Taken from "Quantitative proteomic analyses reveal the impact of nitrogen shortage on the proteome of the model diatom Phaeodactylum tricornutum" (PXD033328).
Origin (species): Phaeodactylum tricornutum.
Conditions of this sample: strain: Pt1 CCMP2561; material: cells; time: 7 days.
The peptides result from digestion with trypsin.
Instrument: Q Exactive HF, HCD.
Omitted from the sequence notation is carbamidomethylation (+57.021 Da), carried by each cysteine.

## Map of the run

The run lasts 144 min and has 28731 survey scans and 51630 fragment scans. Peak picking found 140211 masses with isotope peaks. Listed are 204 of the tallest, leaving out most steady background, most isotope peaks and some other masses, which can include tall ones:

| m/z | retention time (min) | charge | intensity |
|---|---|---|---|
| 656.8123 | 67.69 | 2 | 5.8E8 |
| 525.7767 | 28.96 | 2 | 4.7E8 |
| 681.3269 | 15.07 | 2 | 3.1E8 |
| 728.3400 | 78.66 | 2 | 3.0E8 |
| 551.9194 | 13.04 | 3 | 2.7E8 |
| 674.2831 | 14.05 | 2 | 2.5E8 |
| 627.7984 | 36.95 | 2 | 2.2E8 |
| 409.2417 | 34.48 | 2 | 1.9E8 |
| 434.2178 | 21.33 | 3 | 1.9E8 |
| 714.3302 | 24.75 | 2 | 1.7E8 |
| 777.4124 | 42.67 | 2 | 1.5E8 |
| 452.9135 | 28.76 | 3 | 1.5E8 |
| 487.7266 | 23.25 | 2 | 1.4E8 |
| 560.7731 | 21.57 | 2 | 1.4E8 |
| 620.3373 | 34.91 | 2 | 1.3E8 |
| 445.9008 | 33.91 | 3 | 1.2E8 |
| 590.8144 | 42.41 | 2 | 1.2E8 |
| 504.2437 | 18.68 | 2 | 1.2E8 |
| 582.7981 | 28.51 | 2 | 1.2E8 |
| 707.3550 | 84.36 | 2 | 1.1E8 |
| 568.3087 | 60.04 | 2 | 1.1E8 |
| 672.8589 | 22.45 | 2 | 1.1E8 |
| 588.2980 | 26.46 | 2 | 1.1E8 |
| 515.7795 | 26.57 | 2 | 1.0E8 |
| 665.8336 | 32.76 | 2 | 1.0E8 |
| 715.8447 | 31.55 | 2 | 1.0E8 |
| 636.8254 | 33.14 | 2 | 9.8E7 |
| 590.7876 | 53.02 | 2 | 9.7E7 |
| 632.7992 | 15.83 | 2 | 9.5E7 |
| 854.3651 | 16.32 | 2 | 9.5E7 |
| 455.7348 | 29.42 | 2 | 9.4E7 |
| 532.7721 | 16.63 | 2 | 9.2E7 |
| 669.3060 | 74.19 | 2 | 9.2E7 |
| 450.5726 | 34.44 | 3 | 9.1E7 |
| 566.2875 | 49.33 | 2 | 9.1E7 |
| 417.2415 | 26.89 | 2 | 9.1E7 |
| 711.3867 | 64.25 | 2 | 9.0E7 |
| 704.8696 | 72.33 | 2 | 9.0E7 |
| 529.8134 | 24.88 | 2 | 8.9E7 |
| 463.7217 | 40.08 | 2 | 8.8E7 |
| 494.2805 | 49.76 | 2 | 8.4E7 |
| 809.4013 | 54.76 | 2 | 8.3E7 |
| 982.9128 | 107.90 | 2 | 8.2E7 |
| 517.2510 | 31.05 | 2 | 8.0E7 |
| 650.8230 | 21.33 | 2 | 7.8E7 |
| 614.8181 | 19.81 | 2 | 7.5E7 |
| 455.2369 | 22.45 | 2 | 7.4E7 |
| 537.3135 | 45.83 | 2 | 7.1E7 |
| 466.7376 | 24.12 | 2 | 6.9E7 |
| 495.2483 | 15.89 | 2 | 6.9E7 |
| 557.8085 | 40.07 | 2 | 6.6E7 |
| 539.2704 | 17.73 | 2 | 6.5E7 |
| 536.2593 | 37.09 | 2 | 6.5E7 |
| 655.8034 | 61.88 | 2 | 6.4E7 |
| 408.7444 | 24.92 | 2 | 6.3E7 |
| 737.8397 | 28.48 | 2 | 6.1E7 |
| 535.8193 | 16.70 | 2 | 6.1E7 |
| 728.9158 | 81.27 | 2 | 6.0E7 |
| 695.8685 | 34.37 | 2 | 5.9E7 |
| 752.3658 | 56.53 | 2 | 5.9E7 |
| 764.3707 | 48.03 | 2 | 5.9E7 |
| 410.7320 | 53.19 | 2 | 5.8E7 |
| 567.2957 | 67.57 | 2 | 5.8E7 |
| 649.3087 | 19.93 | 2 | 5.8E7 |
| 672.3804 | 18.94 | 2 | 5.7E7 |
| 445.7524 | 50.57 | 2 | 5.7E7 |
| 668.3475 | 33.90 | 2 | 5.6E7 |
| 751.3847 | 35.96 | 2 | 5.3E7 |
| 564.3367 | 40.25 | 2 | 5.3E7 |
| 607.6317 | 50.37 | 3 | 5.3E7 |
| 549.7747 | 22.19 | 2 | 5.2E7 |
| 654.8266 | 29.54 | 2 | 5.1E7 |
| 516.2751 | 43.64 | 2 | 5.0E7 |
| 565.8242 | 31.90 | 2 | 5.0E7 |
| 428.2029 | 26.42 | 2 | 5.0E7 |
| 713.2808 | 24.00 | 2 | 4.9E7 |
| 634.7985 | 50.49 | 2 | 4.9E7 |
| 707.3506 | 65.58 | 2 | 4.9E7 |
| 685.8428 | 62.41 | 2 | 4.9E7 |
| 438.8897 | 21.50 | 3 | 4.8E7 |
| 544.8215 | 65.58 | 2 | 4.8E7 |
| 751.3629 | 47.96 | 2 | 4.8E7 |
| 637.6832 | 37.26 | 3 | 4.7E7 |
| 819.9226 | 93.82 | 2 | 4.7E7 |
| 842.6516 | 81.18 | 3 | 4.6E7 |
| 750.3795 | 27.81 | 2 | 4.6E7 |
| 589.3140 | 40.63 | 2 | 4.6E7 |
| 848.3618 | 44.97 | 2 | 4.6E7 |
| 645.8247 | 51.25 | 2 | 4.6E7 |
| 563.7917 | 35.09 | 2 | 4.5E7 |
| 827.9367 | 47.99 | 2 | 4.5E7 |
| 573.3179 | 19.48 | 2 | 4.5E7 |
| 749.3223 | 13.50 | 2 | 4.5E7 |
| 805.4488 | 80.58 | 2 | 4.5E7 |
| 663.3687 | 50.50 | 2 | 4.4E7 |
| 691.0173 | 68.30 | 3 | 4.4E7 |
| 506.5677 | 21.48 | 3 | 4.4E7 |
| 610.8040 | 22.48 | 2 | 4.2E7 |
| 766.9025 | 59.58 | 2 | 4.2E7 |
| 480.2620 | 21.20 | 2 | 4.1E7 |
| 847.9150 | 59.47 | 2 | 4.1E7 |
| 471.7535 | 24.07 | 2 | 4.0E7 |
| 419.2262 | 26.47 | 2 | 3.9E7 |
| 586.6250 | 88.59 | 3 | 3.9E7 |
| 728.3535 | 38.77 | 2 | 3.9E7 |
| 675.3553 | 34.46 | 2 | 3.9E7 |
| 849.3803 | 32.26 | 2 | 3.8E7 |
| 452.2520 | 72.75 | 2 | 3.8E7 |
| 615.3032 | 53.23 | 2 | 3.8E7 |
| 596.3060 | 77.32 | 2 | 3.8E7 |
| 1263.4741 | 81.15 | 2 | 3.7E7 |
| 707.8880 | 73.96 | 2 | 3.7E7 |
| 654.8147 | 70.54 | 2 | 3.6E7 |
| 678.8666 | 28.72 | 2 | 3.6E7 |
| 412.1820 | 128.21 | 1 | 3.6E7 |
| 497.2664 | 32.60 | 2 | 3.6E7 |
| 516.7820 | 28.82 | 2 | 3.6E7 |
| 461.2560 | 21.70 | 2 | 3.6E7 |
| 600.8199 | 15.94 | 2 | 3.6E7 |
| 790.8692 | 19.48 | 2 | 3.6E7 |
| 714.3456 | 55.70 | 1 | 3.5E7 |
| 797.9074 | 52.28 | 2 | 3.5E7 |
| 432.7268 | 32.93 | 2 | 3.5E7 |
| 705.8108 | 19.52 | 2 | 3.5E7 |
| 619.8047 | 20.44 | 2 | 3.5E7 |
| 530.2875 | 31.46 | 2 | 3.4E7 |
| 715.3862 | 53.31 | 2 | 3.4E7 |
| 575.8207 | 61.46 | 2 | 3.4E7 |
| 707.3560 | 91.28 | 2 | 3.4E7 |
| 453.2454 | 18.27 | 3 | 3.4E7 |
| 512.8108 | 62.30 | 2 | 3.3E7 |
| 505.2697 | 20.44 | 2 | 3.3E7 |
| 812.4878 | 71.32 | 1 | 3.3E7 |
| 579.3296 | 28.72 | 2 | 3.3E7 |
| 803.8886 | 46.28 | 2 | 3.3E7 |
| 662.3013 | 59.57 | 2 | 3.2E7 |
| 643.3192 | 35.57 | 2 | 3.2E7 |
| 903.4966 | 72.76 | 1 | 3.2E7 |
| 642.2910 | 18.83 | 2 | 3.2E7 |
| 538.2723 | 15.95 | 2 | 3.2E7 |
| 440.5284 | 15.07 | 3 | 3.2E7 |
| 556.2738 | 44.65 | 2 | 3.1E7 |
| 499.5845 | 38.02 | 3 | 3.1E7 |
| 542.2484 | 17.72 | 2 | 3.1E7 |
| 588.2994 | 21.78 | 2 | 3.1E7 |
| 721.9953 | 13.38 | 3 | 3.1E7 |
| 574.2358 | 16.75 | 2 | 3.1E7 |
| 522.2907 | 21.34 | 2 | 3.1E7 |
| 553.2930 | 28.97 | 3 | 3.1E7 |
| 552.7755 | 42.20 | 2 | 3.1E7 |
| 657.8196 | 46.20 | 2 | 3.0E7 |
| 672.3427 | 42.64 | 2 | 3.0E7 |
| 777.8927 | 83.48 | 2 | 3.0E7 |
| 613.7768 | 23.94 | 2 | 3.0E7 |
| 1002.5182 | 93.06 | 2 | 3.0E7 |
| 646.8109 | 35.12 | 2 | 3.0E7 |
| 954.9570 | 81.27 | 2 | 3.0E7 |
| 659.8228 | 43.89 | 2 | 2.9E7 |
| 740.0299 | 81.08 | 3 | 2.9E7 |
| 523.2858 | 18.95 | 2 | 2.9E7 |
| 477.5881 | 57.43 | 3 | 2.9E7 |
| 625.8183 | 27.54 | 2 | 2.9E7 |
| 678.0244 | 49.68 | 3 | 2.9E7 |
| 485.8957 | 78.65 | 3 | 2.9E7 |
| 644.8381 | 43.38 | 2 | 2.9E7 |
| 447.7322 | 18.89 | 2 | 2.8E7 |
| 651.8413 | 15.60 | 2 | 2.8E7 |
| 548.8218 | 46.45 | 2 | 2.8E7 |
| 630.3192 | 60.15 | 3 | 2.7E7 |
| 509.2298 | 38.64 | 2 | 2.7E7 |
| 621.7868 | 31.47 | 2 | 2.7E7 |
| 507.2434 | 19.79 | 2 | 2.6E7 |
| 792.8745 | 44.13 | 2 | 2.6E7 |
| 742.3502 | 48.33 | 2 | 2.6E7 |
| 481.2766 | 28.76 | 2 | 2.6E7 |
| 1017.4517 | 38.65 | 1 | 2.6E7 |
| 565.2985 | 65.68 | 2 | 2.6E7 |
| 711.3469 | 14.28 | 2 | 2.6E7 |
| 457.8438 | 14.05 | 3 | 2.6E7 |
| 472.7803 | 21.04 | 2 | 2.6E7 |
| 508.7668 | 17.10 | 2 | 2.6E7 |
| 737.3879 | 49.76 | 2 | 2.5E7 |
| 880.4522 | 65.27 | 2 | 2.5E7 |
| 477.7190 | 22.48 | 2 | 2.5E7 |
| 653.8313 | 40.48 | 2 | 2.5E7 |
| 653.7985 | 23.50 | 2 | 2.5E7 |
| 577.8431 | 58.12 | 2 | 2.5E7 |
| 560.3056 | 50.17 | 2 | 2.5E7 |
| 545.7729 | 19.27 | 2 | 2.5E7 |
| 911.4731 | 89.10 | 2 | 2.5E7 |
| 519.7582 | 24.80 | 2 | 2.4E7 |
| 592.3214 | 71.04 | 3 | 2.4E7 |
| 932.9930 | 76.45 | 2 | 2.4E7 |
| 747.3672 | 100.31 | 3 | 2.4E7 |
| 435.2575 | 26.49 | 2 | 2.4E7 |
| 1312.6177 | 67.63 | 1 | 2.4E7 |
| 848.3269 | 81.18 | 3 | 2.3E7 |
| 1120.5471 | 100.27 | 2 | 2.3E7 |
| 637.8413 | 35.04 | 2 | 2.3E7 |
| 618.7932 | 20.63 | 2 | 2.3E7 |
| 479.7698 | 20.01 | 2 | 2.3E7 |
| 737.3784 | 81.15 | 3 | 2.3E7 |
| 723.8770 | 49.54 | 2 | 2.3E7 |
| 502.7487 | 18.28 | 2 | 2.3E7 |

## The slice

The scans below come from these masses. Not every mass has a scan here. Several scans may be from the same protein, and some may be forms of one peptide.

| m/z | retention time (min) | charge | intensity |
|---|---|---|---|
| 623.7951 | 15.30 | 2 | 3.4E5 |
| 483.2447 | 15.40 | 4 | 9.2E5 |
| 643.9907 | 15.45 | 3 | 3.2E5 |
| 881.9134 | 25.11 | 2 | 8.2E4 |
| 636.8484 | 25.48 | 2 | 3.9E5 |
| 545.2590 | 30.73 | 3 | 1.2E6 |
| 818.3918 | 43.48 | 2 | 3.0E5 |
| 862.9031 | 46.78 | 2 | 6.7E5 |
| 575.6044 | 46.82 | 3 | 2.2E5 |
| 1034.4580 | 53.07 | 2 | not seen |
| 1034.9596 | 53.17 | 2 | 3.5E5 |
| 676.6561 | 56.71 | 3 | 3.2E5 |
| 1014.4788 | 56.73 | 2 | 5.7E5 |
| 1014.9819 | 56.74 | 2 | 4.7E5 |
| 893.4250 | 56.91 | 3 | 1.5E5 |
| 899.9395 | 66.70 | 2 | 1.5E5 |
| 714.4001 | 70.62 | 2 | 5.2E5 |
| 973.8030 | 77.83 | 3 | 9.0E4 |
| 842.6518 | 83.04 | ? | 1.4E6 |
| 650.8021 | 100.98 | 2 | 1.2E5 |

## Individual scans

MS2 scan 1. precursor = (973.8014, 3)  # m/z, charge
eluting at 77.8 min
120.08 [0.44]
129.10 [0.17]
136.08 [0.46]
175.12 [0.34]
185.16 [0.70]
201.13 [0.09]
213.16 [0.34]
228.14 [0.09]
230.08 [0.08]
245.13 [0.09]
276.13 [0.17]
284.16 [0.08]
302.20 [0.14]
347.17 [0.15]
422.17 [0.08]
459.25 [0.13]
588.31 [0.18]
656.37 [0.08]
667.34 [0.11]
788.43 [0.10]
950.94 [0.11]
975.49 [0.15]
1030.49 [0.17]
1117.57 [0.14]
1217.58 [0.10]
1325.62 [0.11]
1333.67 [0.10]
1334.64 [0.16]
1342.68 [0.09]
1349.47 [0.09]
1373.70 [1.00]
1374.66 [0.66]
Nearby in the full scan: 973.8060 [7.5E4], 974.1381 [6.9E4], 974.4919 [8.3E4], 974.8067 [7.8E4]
Best match: VISTYNDIIAAM(ox)YDSESIEKEEVQR
Confidence in the match: strong
Source protein: Long-chain acyl-CoA synthetase 3 (U5TRJ3)
Marked peaks: 185.16 is a_2, 136.08 is Y immonium, 213.16 is b_2, 175.12 is y_1, 1117.57 is y_9, 667.34 is y_11^2+, 950.94 is y_16^2+, 1333.67 is y_11, 788.43 is y_6

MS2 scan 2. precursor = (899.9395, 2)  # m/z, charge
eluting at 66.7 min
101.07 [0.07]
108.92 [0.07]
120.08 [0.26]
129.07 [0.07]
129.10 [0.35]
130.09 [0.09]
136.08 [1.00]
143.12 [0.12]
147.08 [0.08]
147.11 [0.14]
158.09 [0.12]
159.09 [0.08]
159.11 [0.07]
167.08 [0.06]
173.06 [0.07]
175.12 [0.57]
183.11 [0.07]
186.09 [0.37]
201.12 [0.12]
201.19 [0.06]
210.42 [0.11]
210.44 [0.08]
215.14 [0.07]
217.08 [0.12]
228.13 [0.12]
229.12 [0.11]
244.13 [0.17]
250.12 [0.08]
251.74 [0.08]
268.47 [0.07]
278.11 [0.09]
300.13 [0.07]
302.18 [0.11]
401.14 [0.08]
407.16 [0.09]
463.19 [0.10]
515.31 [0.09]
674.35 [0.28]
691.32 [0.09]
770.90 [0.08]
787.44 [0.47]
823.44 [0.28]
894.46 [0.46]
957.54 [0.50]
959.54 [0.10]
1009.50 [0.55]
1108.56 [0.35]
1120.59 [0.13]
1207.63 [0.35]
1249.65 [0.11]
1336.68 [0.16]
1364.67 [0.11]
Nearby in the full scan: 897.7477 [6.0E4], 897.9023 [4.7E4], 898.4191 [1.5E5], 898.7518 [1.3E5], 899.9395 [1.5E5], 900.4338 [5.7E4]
Best match: ANNYEVVDAGETITFR
Confidence in the match: strong
Source protein: Uncharacterized protein (PHATRDRAFT_42329, B7GC58)
Marked peaks: 136.08 is Y immonium, 175.12 is y_1, 1009.50 is y_9, 894.46 is y_8, 186.09 is b_2, 1108.56 is y_10, 1207.63 is y_11, 823.44 is y_7, 120.08 is F immonium, 1336.68 is y_12, 201.12 is int(EV-28), 158.09 is a_2, 229.12 is int(EV), 463.19 is b_4, 691.32 is b_6, 278.11 is int(NY), 407.16 is int(NYE), 250.12 is int(NY-28), 215.14 is int(TI), 300.13 is b_3, 129.07 is int(AG), 101.07 is int(AG-28)

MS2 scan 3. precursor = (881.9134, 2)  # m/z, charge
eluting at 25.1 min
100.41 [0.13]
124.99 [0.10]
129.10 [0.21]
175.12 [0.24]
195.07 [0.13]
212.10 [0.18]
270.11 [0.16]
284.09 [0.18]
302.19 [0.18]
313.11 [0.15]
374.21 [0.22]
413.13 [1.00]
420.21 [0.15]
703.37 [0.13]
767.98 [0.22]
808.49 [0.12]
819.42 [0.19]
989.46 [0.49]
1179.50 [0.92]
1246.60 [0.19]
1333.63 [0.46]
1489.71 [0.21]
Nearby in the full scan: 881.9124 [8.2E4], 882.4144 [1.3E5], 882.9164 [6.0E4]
Best match: VGDSASGTVGNDTLDAAGR
Confidence in the match: strong
Source protein: PPM-type phosphatase domain-containing protein (PHATRDRAFT_46160, B7G092)
Marked peaks: 989.46 is y_10, 1333.63 is y_14, 175.12 is y_1, 374.21 is y_4, 129.10 is a_2, 1246.60 is y_13, 703.37 is y_7

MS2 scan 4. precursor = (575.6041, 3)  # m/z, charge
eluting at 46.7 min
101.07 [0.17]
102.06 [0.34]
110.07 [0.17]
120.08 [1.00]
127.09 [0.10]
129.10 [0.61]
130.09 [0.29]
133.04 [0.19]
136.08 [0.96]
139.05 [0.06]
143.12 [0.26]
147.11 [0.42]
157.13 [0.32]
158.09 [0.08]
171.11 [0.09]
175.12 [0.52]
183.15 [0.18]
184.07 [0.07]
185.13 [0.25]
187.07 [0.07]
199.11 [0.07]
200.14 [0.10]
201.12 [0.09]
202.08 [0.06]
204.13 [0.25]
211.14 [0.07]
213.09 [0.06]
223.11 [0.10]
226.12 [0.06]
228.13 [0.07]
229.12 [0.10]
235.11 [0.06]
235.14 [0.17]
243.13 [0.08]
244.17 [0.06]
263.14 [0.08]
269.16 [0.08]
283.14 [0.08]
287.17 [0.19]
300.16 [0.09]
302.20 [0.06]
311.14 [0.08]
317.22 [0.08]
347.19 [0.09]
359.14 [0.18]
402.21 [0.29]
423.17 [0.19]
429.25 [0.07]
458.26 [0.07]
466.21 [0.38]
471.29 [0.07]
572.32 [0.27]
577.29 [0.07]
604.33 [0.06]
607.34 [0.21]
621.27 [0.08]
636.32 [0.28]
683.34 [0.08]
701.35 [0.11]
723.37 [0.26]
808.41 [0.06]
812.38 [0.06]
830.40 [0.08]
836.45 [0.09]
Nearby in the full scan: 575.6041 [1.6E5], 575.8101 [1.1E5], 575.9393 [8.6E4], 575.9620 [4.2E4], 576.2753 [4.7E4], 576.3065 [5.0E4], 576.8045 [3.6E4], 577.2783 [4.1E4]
Best match: YVCPTPIEEGIGM(ox)SR
Confidence in the match: strong
Source protein: Long-chain acyl-CoA synthetase 3 (U5TRJ3)
Marked peaks: 136.08 is Y immonium, 175.12 is y_1, 466.21 is y_4, 102.06 is E immonium, 402.21 is y_4-64, 636.32 is y_6, 572.32 is y_6-64, 423.17 is b_3, 133.04 is C(cam) immonium, 359.14 is int(CPT), 235.14 is a_2, 701.35 is y_7-64, 300.16 is int(EGI), 621.27 is b_5, 158.09 is y_1-17, 830.40 is y_8-64, 263.14 is b_2, 228.13 is int(GIG)

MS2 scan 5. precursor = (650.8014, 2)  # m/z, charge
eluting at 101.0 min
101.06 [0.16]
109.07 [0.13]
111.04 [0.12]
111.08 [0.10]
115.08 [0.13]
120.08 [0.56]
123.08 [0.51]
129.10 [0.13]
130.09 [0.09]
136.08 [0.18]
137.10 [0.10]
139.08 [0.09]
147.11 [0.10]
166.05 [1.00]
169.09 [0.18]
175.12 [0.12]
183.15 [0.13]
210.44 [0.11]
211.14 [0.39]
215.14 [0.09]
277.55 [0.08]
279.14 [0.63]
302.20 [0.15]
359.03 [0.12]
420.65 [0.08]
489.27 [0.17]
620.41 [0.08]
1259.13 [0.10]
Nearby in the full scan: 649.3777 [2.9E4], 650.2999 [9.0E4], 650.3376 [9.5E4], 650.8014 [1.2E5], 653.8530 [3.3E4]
Best match: no reliable match

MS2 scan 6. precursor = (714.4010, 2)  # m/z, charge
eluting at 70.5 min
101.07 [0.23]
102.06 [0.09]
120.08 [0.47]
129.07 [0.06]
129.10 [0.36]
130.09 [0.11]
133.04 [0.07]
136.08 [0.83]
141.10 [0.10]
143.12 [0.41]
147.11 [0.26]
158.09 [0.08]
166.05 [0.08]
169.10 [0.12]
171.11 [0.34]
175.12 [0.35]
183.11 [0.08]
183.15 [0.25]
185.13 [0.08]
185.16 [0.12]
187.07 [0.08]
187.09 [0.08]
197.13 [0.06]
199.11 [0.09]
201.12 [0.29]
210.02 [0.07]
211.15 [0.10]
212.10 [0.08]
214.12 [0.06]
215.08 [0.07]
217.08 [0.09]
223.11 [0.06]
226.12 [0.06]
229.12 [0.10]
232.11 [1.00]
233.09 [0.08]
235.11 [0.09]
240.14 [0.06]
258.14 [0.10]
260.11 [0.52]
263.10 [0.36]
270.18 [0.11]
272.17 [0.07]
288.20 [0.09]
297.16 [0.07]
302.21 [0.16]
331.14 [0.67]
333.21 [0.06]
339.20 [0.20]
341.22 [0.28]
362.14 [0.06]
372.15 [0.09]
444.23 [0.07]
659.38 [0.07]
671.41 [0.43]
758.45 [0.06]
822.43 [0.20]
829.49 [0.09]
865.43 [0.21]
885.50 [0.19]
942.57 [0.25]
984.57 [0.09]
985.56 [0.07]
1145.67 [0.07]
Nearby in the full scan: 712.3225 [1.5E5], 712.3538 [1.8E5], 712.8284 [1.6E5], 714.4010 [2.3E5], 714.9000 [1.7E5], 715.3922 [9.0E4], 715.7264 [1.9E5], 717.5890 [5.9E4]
Best match: CVALVVDPIQSVK
Confidence in the match: very strong
Source protein: MPN domain-containing protein (PTTT1_LOCUS11715, A0A8J9T1H9)
Marked peaks: 232.11 is a_2, 331.14 is b_3, 260.11 is b_2, 671.41 is y_6, 129.10 is y_1-18, 147.11 is y_1, 101.07 is Q immonium, 339.20 is int(PIQ), 885.50 is y_8, 130.09 is y_1-17, 984.57 is y_9, 444.23 is b_4, 133.04 is a_1, 333.21 is y_3

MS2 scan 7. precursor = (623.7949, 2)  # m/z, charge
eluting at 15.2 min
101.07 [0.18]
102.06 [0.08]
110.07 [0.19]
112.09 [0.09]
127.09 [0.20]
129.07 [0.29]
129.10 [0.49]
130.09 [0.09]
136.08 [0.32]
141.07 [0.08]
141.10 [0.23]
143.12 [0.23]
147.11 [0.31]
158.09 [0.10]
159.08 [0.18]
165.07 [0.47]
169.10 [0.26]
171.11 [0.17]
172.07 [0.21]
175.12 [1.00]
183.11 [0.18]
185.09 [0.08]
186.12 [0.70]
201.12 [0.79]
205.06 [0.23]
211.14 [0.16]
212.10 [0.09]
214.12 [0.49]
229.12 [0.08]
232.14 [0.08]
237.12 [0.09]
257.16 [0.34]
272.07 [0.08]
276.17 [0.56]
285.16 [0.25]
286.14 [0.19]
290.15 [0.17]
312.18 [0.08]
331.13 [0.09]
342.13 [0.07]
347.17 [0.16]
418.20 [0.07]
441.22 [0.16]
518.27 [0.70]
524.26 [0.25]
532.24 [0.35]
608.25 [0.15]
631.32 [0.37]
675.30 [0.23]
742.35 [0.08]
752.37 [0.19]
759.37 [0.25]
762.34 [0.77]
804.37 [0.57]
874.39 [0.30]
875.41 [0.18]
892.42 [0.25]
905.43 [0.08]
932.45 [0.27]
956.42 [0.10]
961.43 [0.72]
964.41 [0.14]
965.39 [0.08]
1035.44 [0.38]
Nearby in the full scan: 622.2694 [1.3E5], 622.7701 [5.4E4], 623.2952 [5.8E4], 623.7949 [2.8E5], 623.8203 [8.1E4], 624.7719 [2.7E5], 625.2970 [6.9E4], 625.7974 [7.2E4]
Best match: GGGLSDQVNQDR isolated at M+1
Confidence in the match: very strong
Source protein: PPM-type phosphatase domain-containing protein (PHATRDRAFT_46160, B7G092)
Marked peaks: 175.12 is y_1, 961.43 is y_8, 631.32 is y_5, 532.24 is y_4, 257.16 is a_4, 874.39 is y_7, 759.37 is y_6, 285.16 is b_4, 172.07 is b_3, 101.07 is Q immonium, 290.15 is y_2, 158.09 is y_1-17, 112.09 is R-17 immonium, 331.13 is int(SDQ), 742.35 is y_6-17, 418.20 is y_3

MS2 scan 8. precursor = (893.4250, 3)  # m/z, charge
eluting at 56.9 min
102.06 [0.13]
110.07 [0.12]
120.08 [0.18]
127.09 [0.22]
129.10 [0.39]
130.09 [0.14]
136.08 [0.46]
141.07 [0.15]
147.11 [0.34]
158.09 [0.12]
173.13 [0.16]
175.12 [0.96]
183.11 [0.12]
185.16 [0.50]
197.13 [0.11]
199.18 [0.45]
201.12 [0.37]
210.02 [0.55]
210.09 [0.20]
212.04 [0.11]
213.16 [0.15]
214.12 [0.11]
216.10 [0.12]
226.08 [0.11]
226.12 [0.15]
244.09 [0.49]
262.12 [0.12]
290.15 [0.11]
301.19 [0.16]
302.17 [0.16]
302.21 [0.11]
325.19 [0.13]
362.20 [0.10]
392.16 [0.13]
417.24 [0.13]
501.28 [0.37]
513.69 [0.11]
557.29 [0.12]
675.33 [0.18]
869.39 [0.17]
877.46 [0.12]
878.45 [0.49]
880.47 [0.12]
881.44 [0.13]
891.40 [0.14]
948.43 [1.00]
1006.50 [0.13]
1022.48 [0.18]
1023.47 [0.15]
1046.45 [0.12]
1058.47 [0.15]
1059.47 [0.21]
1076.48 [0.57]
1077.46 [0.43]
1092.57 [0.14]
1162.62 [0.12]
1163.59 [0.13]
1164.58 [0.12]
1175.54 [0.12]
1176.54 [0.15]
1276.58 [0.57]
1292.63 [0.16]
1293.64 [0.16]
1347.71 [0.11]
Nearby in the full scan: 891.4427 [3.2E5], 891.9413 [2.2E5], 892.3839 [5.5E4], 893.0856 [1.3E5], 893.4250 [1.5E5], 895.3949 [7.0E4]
Best match: LVTNEEETENEITVQGSEEELER isolated at M+1
Confidence in the match: strong
Close rivals: LVTNEEETEN(deam)EITVQGSEEELER - very weak
Source protein: Uncharacterized protein (PHATRDRAFT_42329, B7GC58)
Marked peaks, taking the likeliest candidate: 948.43 is y_8, 175.12 is y_1, 1076.48 is y_9, 1276.58 is y_11, 185.16 is a_2, 1059.47 is y_9-17, 675.33 is y_5, 1058.47 is y_9-18, 1176.54 is y_10 13C, 213.16 is b_2, 891.40 is y_7, 417.24 is y_3, 102.06 is E immonium, 1175.54 is y_10, 158.09 is y_1-17, 557.29 is b_5

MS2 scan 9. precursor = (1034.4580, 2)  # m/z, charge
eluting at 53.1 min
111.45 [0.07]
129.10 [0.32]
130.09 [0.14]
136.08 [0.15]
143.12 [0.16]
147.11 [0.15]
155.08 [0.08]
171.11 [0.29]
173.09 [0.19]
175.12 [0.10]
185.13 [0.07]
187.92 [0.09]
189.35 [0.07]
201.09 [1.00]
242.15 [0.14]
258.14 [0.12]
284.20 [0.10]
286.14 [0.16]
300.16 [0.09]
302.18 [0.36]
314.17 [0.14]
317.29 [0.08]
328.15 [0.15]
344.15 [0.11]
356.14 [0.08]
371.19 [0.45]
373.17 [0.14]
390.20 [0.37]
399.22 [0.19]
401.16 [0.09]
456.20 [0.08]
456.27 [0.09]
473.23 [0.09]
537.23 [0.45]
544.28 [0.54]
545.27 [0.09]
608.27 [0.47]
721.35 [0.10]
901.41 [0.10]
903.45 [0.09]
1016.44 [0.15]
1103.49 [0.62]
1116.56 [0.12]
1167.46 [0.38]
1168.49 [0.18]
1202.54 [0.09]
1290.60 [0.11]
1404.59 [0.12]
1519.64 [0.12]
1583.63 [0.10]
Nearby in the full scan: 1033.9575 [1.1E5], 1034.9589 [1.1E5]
Best match: AELGLDDSVSDDELAM(ox)NEK isolated at M+1
Confidence in the match: very strong
Source protein: Long-chain acyl-CoA synthetase 3 (U5TRJ3)
Marked peaks: 201.09 is b_2, 1103.49 is y_10-64, 608.27 is y_5, 371.19 is b_4, 537.23 is y_4, 1167.46 is y_10, 390.20 is y_3, 129.10 is y_1-18, 171.11 is int(LG), 173.09 is a_2, 399.22 is int(LGLD), 286.14 is int(GLD), 143.12 is int(LG-28), 147.11 is y_1, 1016.44 is y_9-64, 314.17 is b_3, 373.17 is y_3-17, 130.09 is y_1-17, 1519.64 is y_14-64, 258.14 is y_2-18, 284.20 is int(LGL), 721.35 is y_6, 1583.63 is y_14, 401.16 is int(GLDD), 300.16 is int(ELG), 473.23 is y_4-64, 185.13 is int(LA)

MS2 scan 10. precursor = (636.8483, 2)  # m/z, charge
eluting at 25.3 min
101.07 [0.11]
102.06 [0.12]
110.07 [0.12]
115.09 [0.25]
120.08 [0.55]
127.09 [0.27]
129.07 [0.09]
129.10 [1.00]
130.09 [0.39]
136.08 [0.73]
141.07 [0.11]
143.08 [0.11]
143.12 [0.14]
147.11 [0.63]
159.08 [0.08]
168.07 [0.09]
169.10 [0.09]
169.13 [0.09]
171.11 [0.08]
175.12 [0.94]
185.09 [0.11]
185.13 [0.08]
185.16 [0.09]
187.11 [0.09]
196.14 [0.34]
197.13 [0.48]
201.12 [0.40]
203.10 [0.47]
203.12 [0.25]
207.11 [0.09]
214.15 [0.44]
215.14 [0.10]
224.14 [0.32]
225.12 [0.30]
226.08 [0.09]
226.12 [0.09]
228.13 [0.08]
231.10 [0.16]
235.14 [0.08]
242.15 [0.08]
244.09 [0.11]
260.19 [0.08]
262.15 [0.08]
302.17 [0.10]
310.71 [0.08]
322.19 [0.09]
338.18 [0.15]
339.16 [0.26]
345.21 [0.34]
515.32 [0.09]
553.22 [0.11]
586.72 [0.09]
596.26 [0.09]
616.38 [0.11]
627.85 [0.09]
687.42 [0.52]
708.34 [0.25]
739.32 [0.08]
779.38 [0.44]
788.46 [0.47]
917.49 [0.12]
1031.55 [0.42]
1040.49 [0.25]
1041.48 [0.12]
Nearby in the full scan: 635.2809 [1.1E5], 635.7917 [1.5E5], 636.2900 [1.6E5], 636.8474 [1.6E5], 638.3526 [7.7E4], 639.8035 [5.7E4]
Best match: QLNETATAAVVR
Confidence in the match: very strong
Source protein: Protein kinase domain-containing protein (PHATRDRAFT_23694, B7GCQ5)
Marked peaks: 175.12 is y_1, 687.42 is y_7, 788.46 is y_8, 214.15 is a_2, 1031.55 is y_10, 224.14 is b_2-18, 225.12 is b_2-17, 339.16 is b_3-17, 338.18 is b_3-18, 917.49 is y_9, 102.06 is E immonium, 101.07 is a_1, 616.38 is y_6, 627.85 is p-18^2+, 515.32 is y_5, 242.15 is b_2

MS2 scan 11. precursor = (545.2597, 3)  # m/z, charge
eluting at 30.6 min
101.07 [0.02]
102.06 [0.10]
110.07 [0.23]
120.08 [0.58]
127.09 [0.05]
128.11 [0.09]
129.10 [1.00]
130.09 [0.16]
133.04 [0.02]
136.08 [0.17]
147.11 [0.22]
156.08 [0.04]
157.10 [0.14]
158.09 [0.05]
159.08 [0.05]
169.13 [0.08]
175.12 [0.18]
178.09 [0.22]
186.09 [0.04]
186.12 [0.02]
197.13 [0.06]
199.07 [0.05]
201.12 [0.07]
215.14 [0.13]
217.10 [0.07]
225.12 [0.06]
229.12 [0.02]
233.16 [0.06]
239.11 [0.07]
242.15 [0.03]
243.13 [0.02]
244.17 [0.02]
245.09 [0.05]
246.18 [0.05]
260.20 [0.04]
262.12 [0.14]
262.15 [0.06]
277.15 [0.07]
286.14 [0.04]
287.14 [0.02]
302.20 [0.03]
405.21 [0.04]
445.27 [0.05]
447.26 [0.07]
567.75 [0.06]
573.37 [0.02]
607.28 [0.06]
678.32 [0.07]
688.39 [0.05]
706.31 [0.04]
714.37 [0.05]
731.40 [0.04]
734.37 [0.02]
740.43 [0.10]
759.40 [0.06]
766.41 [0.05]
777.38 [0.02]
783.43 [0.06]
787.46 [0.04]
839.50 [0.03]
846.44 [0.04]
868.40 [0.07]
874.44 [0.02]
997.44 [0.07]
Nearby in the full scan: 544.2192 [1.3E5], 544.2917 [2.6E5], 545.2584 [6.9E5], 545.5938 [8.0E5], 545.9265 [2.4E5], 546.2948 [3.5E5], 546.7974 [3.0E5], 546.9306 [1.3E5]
Best match: GVELTHENFCSNVK
Confidence in the match: very strong
Source protein: Long-chain acyl-CoA synthetase 3 (U5TRJ3)
Marked peaks: 129.10 is a_2, 120.08 is F immonium, 110.07 is H immonium, 147.11 is y_1, 130.09 is y_1-17, 157.10 is b_2, 262.12 is int(NF), 215.14 is int(LT), 102.06 is E immonium, 997.44 is y_8, 239.11 is int(TH), 201.12 is int(VE-28), 447.26 is y_4, 868.40 is y_7, 197.13 is int(LT-18), 567.75 is y_9^2+, 225.12 is int(EL-18), 607.28 is y_5, 246.18 is y_2, 286.14 is b_3, 229.12 is int(VE), 243.13 is int(EL), 133.04 is C(cam) immonium

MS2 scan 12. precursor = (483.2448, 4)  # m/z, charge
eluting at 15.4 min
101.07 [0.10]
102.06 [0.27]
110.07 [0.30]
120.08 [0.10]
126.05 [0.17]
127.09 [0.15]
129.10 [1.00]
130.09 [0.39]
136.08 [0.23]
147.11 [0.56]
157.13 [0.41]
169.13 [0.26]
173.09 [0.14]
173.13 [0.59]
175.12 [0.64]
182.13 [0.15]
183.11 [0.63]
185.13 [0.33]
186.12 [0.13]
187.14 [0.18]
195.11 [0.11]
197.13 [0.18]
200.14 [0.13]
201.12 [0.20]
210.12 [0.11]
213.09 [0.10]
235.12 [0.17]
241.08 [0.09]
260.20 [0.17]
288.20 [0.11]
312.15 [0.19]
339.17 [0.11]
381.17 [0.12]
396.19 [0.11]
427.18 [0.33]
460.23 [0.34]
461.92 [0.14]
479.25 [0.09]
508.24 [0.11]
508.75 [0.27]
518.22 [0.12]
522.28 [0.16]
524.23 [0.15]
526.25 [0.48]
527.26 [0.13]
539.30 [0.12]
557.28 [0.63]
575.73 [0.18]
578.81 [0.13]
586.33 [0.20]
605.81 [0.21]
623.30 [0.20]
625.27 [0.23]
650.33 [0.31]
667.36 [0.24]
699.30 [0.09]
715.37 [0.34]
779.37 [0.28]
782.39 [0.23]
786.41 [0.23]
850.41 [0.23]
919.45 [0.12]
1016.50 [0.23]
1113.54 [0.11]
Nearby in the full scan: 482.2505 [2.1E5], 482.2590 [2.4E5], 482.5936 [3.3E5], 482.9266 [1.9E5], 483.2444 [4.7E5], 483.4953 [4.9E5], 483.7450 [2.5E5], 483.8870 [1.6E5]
Best match: VPVDDPPPPPHDQGVAHR
Confidence in the match: very strong
Source protein: PPM-type phosphatase domain-containing protein (PHATRDRAFT_46160, B7G092)
Marked peaks: 175.12 is y_1, 557.28 is y_10^2+, 526.25 is b_5, 460.23 is y_8^2+, 427.18 is int(PVDD), 650.33 is y_6-17, 110.07 is H immonium, 508.75 is y_9^2+, 169.13 is a_2, 667.36 is y_6, 782.39 is y_7, 1016.50 is y_9, 605.81 is y_11^2+, 623.30 is b_6, 197.13 is b_2, 522.28 is y_5-17, 524.23 is int(PVDDP), 539.30 is y_5, 919.45 is y_8, 1113.54 is y_10, 508.24 is b_5-18, 101.07 is Q immonium

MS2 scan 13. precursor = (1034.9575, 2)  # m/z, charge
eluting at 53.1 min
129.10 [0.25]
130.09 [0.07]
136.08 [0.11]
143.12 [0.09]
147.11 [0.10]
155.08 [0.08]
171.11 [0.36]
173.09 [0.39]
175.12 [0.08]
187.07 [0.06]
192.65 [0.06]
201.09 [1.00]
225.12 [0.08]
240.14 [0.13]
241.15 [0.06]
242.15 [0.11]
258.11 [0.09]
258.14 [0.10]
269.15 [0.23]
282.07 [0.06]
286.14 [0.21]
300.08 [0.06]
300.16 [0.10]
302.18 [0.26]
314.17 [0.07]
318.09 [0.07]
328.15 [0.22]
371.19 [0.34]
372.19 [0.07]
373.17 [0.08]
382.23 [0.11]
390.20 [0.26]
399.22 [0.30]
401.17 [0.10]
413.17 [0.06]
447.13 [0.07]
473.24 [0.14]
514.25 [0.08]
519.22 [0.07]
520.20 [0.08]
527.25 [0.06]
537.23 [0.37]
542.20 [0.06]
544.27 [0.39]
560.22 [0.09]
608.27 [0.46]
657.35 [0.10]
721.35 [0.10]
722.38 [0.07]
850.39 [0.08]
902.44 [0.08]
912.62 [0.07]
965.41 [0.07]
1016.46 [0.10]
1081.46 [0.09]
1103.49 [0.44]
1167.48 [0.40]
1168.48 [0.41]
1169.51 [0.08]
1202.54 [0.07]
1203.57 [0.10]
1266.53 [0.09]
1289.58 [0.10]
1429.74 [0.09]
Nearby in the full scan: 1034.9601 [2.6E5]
Best match: AELGLDDSVSDDELAM(ox)NEK isolated at M+2
Confidence in the match: very strong
Source protein: Long-chain acyl-CoA synthetase 3 (U5TRJ3)
Marked peaks: 201.09 is b_2, 608.27 is y_5, 1103.49 is y_10-64, 1168.48 is y_10 13C, 1167.48 is y_10, 544.27 is y_5-64, 173.09 is a_2, 537.23 is y_4, 171.11 is int(LG), 371.19 is b_4, 399.22 is int(LGLD), 390.20 is y_3, 129.10 is y_1-18, 286.14 is int(GLD), 147.11 is y_1, 721.35 is y_6, 657.35 is y_6-64, 1289.58 is y_12-64, 401.17 is int(GLDD), 300.16 is int(ELG), 258.14 is y_2-18, 1266.53 is y_11, 143.12 is int(LG-28), 373.17 is y_3-17, 520.20 is y_4-17, 850.39 is y_7, 314.17 is b_3, 372.19 is y_3-18, 318.09 is int(DDS), 130.09 is y_1-17, 965.41 is y_8, 519.22 is y_4-18, 447.13 is int(SDDE), 300.08 is int(DDS-18)

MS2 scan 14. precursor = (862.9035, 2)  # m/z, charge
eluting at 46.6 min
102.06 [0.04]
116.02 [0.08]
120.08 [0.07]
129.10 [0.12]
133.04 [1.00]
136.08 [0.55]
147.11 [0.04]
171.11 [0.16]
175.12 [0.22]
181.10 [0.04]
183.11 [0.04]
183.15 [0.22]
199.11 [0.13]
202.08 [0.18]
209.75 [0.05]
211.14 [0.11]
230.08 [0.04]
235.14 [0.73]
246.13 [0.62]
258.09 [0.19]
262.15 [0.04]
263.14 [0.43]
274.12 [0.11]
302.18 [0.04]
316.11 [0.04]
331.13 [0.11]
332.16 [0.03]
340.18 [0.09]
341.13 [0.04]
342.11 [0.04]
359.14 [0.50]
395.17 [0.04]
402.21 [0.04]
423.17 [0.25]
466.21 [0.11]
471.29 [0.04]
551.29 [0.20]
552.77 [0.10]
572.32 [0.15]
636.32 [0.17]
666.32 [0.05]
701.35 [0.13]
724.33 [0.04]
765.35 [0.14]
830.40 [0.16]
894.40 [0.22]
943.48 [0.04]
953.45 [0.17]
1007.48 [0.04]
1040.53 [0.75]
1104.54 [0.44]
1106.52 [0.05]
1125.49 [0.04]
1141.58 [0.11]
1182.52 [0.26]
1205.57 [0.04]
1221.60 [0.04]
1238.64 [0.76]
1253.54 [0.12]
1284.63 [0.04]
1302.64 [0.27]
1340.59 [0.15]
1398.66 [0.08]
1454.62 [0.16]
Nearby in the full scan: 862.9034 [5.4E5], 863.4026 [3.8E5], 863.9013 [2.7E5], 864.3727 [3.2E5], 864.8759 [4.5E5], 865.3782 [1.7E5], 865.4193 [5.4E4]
The same neutral mass as scan 4, in a different charge state and at about the same time. Recurring here: that scan's b_2, b_3, y_1, y_4 and y_6.
Best match: YVCPTPIEEGIGM(ox)SR
Confidence in the match: very strong
Source protein: Long-chain acyl-CoA synthetase 3 (U5TRJ3)
Marked peaks: 133.04 is C(cam) immonium, 1238.64 is y_12-64, 1040.53 is y_10-64, 235.14 is a_2, 136.08 is Y immonium, 359.14 is int(CPT), 1104.54 is y_10, 263.14 is b_2, 1302.64 is y_12, 423.17 is b_3, 894.40 is y_8, 175.12 is y_1, 636.32 is y_6, 830.40 is y_8-64, 765.35 is y_7, 701.35 is y_7-64, 466.21 is y_4, 1141.58 is y_11-64, 552.77 is y_10^2+, 340.18 is int(PIE), 1398.66 is y_13-64, 262.15 is y_2, 1007.48 is y_9, 402.21 is y_4-64, 1205.57 is y_11, 1284.63 is y_12-18, 316.11 is int(EEG), 102.06 is E immonium, 943.48 is y_9-64, 395.17 is a_3, 341.13 is int(CPT-18)

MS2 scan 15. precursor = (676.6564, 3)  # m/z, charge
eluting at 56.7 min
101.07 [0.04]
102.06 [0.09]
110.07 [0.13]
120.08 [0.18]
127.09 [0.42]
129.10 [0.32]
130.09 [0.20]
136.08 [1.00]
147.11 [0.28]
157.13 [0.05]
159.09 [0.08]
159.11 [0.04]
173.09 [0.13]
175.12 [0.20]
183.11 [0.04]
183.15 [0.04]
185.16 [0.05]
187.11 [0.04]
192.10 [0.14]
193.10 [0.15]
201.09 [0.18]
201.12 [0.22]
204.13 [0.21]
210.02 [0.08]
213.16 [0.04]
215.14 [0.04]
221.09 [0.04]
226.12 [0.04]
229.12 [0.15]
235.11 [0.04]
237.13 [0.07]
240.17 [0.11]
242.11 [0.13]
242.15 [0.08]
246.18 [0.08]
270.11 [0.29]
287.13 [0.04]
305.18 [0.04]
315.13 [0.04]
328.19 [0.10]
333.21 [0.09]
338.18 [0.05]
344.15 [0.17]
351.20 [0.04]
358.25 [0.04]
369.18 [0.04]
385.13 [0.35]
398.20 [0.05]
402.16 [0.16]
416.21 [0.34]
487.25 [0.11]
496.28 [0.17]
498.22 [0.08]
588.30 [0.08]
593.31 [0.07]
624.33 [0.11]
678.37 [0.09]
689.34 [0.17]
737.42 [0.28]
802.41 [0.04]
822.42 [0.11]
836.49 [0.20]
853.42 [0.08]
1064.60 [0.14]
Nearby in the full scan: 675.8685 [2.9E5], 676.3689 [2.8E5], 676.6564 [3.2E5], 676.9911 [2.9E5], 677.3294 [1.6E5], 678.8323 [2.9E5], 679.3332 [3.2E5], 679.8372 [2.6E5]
Best match: GYYGNAEATAEVITTAPDGK
Confidence in the match: strong
Source protein: Long-chain acyl-CoA synthetase 3 (U5TRJ3)
Marked peaks: 136.08 is Y immonium, 416.21 is y_4, 129.10 is y_1-18, 270.11 is int(PDG), 147.11 is y_1, 204.13 is y_2, 130.09 is y_1-17, 689.34 is y_7, 193.10 is a_2, 487.25 is y_5, 102.06 is E immonium, 588.30 is y_6, 593.31 is y_12-17^2+, 398.20 is y_4-18, 221.09 is b_2, 315.13 is int(NAE), 187.11 is y_2-17

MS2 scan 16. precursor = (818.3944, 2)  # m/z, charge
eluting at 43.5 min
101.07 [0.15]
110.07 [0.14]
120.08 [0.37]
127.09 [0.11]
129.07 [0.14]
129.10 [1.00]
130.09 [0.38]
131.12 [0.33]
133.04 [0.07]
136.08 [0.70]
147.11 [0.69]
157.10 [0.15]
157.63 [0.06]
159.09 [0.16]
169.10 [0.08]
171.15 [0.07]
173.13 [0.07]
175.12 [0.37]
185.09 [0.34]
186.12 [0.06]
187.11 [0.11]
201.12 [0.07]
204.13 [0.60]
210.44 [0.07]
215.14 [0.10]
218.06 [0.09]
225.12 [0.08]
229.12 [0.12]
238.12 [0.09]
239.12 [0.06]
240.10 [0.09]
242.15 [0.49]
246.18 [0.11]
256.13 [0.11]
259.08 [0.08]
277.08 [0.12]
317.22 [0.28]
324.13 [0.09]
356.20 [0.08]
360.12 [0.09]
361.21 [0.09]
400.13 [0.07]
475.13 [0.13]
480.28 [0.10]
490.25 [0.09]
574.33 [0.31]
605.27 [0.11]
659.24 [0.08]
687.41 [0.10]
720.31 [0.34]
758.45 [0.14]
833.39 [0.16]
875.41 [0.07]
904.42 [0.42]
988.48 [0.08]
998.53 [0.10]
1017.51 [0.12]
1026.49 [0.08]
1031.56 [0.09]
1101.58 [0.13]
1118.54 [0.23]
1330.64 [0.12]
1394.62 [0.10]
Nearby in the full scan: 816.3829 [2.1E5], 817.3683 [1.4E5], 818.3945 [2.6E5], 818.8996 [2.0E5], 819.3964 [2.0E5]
Best match: LQM(ox)ETLAIDDEDVK
Confidence in the match: very strong
Source protein: Ribosomal protein L9 domain-containing protein (PTTT1_LOCUS9438, A0A8J9S0P3)
Marked peaks: 129.10 is y_1-18, 147.11 is y_1, 242.15 is b_2, 904.42 is y_8, 130.09 is y_1-17, 720.31 is y_6, 1118.54 is y_10, 833.39 is y_7, 101.07 is Q immonium, 475.13 is int(DDED), 1017.51 is y_9, 605.27 is y_5, 246.18 is y_2, 1394.62 is y_12, 361.21 is y_3, 490.25 is y_4, 225.12 is b_2-17

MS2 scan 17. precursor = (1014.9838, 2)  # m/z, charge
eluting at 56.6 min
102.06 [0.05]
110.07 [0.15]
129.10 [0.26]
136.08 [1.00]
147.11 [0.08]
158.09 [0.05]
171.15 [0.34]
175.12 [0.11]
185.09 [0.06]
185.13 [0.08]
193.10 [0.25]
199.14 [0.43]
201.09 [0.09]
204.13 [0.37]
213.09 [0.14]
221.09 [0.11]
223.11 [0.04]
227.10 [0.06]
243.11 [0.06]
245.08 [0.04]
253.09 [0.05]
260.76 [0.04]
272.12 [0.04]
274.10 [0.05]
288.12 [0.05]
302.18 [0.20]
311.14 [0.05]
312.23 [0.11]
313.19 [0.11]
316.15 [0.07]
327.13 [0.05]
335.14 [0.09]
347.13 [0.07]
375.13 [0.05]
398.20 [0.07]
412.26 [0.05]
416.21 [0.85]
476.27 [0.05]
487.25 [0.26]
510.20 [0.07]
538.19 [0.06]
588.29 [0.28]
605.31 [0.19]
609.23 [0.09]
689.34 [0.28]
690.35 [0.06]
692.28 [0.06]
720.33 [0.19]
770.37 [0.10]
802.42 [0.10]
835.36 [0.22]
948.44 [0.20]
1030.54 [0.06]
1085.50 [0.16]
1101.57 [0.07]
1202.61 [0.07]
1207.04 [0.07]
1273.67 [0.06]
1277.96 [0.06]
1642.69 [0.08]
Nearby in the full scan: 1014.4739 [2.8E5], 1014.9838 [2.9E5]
Best match: GYYGNAEATAEVITTAPDGK isolated at M+1
Confidence in the match: very strong
Source protein: Long-chain acyl-CoA synthetase 3 (U5TRJ3)
Marked peaks: 136.08 is Y immonium, 416.21 is y_4, 204.13 is y_2, 689.34 is y_7, 588.29 is y_6, 129.10 is y_1-18, 487.25 is y_5, 193.10 is a_2, 221.09 is b_2, 802.42 is y_8, 335.14 is int(YGN), 609.23 is b_6-17, 201.09 is int(AE), 147.11 is y_1, 1202.61 is y_12, 1101.57 is y_11, 398.20 is y_4-18, 538.19 is b_5-17, 243.11 is int(GNA), 1273.67 is y_13, 1030.54 is y_10, 102.06 is E immonium, 327.13 is int(YY), 272.12 is int(AEA)

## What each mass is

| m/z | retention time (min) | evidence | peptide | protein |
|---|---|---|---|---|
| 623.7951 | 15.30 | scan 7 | GGGLSDQVNQDR isolated at M+1 | PPM-type phosphatase domain-containing protein (B7G092) |
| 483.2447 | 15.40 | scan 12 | VPVDDPPPPPHDQGVAHR | PPM-type phosphatase domain-containing protein (B7G092) |
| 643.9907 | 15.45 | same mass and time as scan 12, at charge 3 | VPVDDPPPPPHDQGVAHR | PPM-type phosphatase domain-containing protein (B7G092) |
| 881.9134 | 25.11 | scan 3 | VGDSASGTVGNDTLDAAGR | PPM-type phosphatase domain-containing protein (B7G092) |
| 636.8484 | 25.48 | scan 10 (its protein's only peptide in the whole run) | QLNETATAAVVR | Protein kinase domain-containing protein (B7GCQ5) (rests on one peptide) |
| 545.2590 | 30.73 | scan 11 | GVELTHENFCSNVK | Long-chain acyl-CoA synthetase 3 (U5TRJ3) |
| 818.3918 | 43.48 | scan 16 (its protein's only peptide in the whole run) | LQM(ox)ETLAIDDEDVK | Ribosomal protein L9 domain-containing protein (A0A8J9S0P3) (rests on one peptide) |
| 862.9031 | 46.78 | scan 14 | YVCPTPIEEGIGM(ox)SR | Long-chain acyl-CoA synthetase 3 (U5TRJ3) |
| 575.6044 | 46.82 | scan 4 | YVCPTPIEEGIGM(ox)SR | Long-chain acyl-CoA synthetase 3 (U5TRJ3) |
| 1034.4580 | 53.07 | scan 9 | AELGLDDSVSDDELAM(ox)NEK isolated at M+1 | Long-chain acyl-CoA synthetase 3 (U5TRJ3) |
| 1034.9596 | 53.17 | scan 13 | AELGLDDSVSDDELAM(ox)NEK isolated at M+2 | Long-chain acyl-CoA synthetase 3 (U5TRJ3) |
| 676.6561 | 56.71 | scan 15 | GYYGNAEATAEVITTAPDGK | Long-chain acyl-CoA synthetase 3 (U5TRJ3) |
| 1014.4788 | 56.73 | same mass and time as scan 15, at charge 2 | GYYGNAEATAEVITTAPDGK | Long-chain acyl-CoA synthetase 3 (U5TRJ3) |
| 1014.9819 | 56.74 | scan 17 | GYYGNAEATAEVITTAPDGK isolated at M+1 | Long-chain acyl-CoA synthetase 3 (U5TRJ3) |
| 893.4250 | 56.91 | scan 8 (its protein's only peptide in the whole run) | LVTNEEETENEITVQGSEEELER isolated at M+1 | Uncharacterized protein (B7GC58) (rests on one peptide) |
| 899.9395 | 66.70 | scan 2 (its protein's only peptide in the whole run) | ANNYEVVDAGETITFR | Uncharacterized protein (B7GC58) (rests on one peptide) |
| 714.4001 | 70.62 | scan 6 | CVALVVDPIQSVK | MPN domain-containing protein (A0A8J9T1H9) |
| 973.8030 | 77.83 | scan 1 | VISTYNDIIAAM(ox)YDSESIEKEEVQR | Long-chain acyl-CoA synthetase 3 (U5TRJ3) |
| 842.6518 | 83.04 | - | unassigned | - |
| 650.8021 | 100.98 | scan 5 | unassigned | - |

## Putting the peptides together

- Scans 1, 4, 9, 11, 13, 14, 15 and 17: 5 peptides of Long-chain acyl-CoA synthetase 3 (U5TRJ3). These scans cover residues 268-281, 512-531, 566-580, 608-626 and 675-699 of its 702 residues.
- Scans 2 and 8: 2 peptides of Uncharacterized protein (PHATRDRAFT_42329, B7GC58). These scans cover residues 99-114 and 187-209 of its 238 residues.
- Scans 3, 7 and 12: 3 peptides of PPM-type phosphatase domain-containing protein (PHATRDRAFT_46160, B7G092). These scans cover residues 106-124, 137-148 and 157-174 of its 484 residues.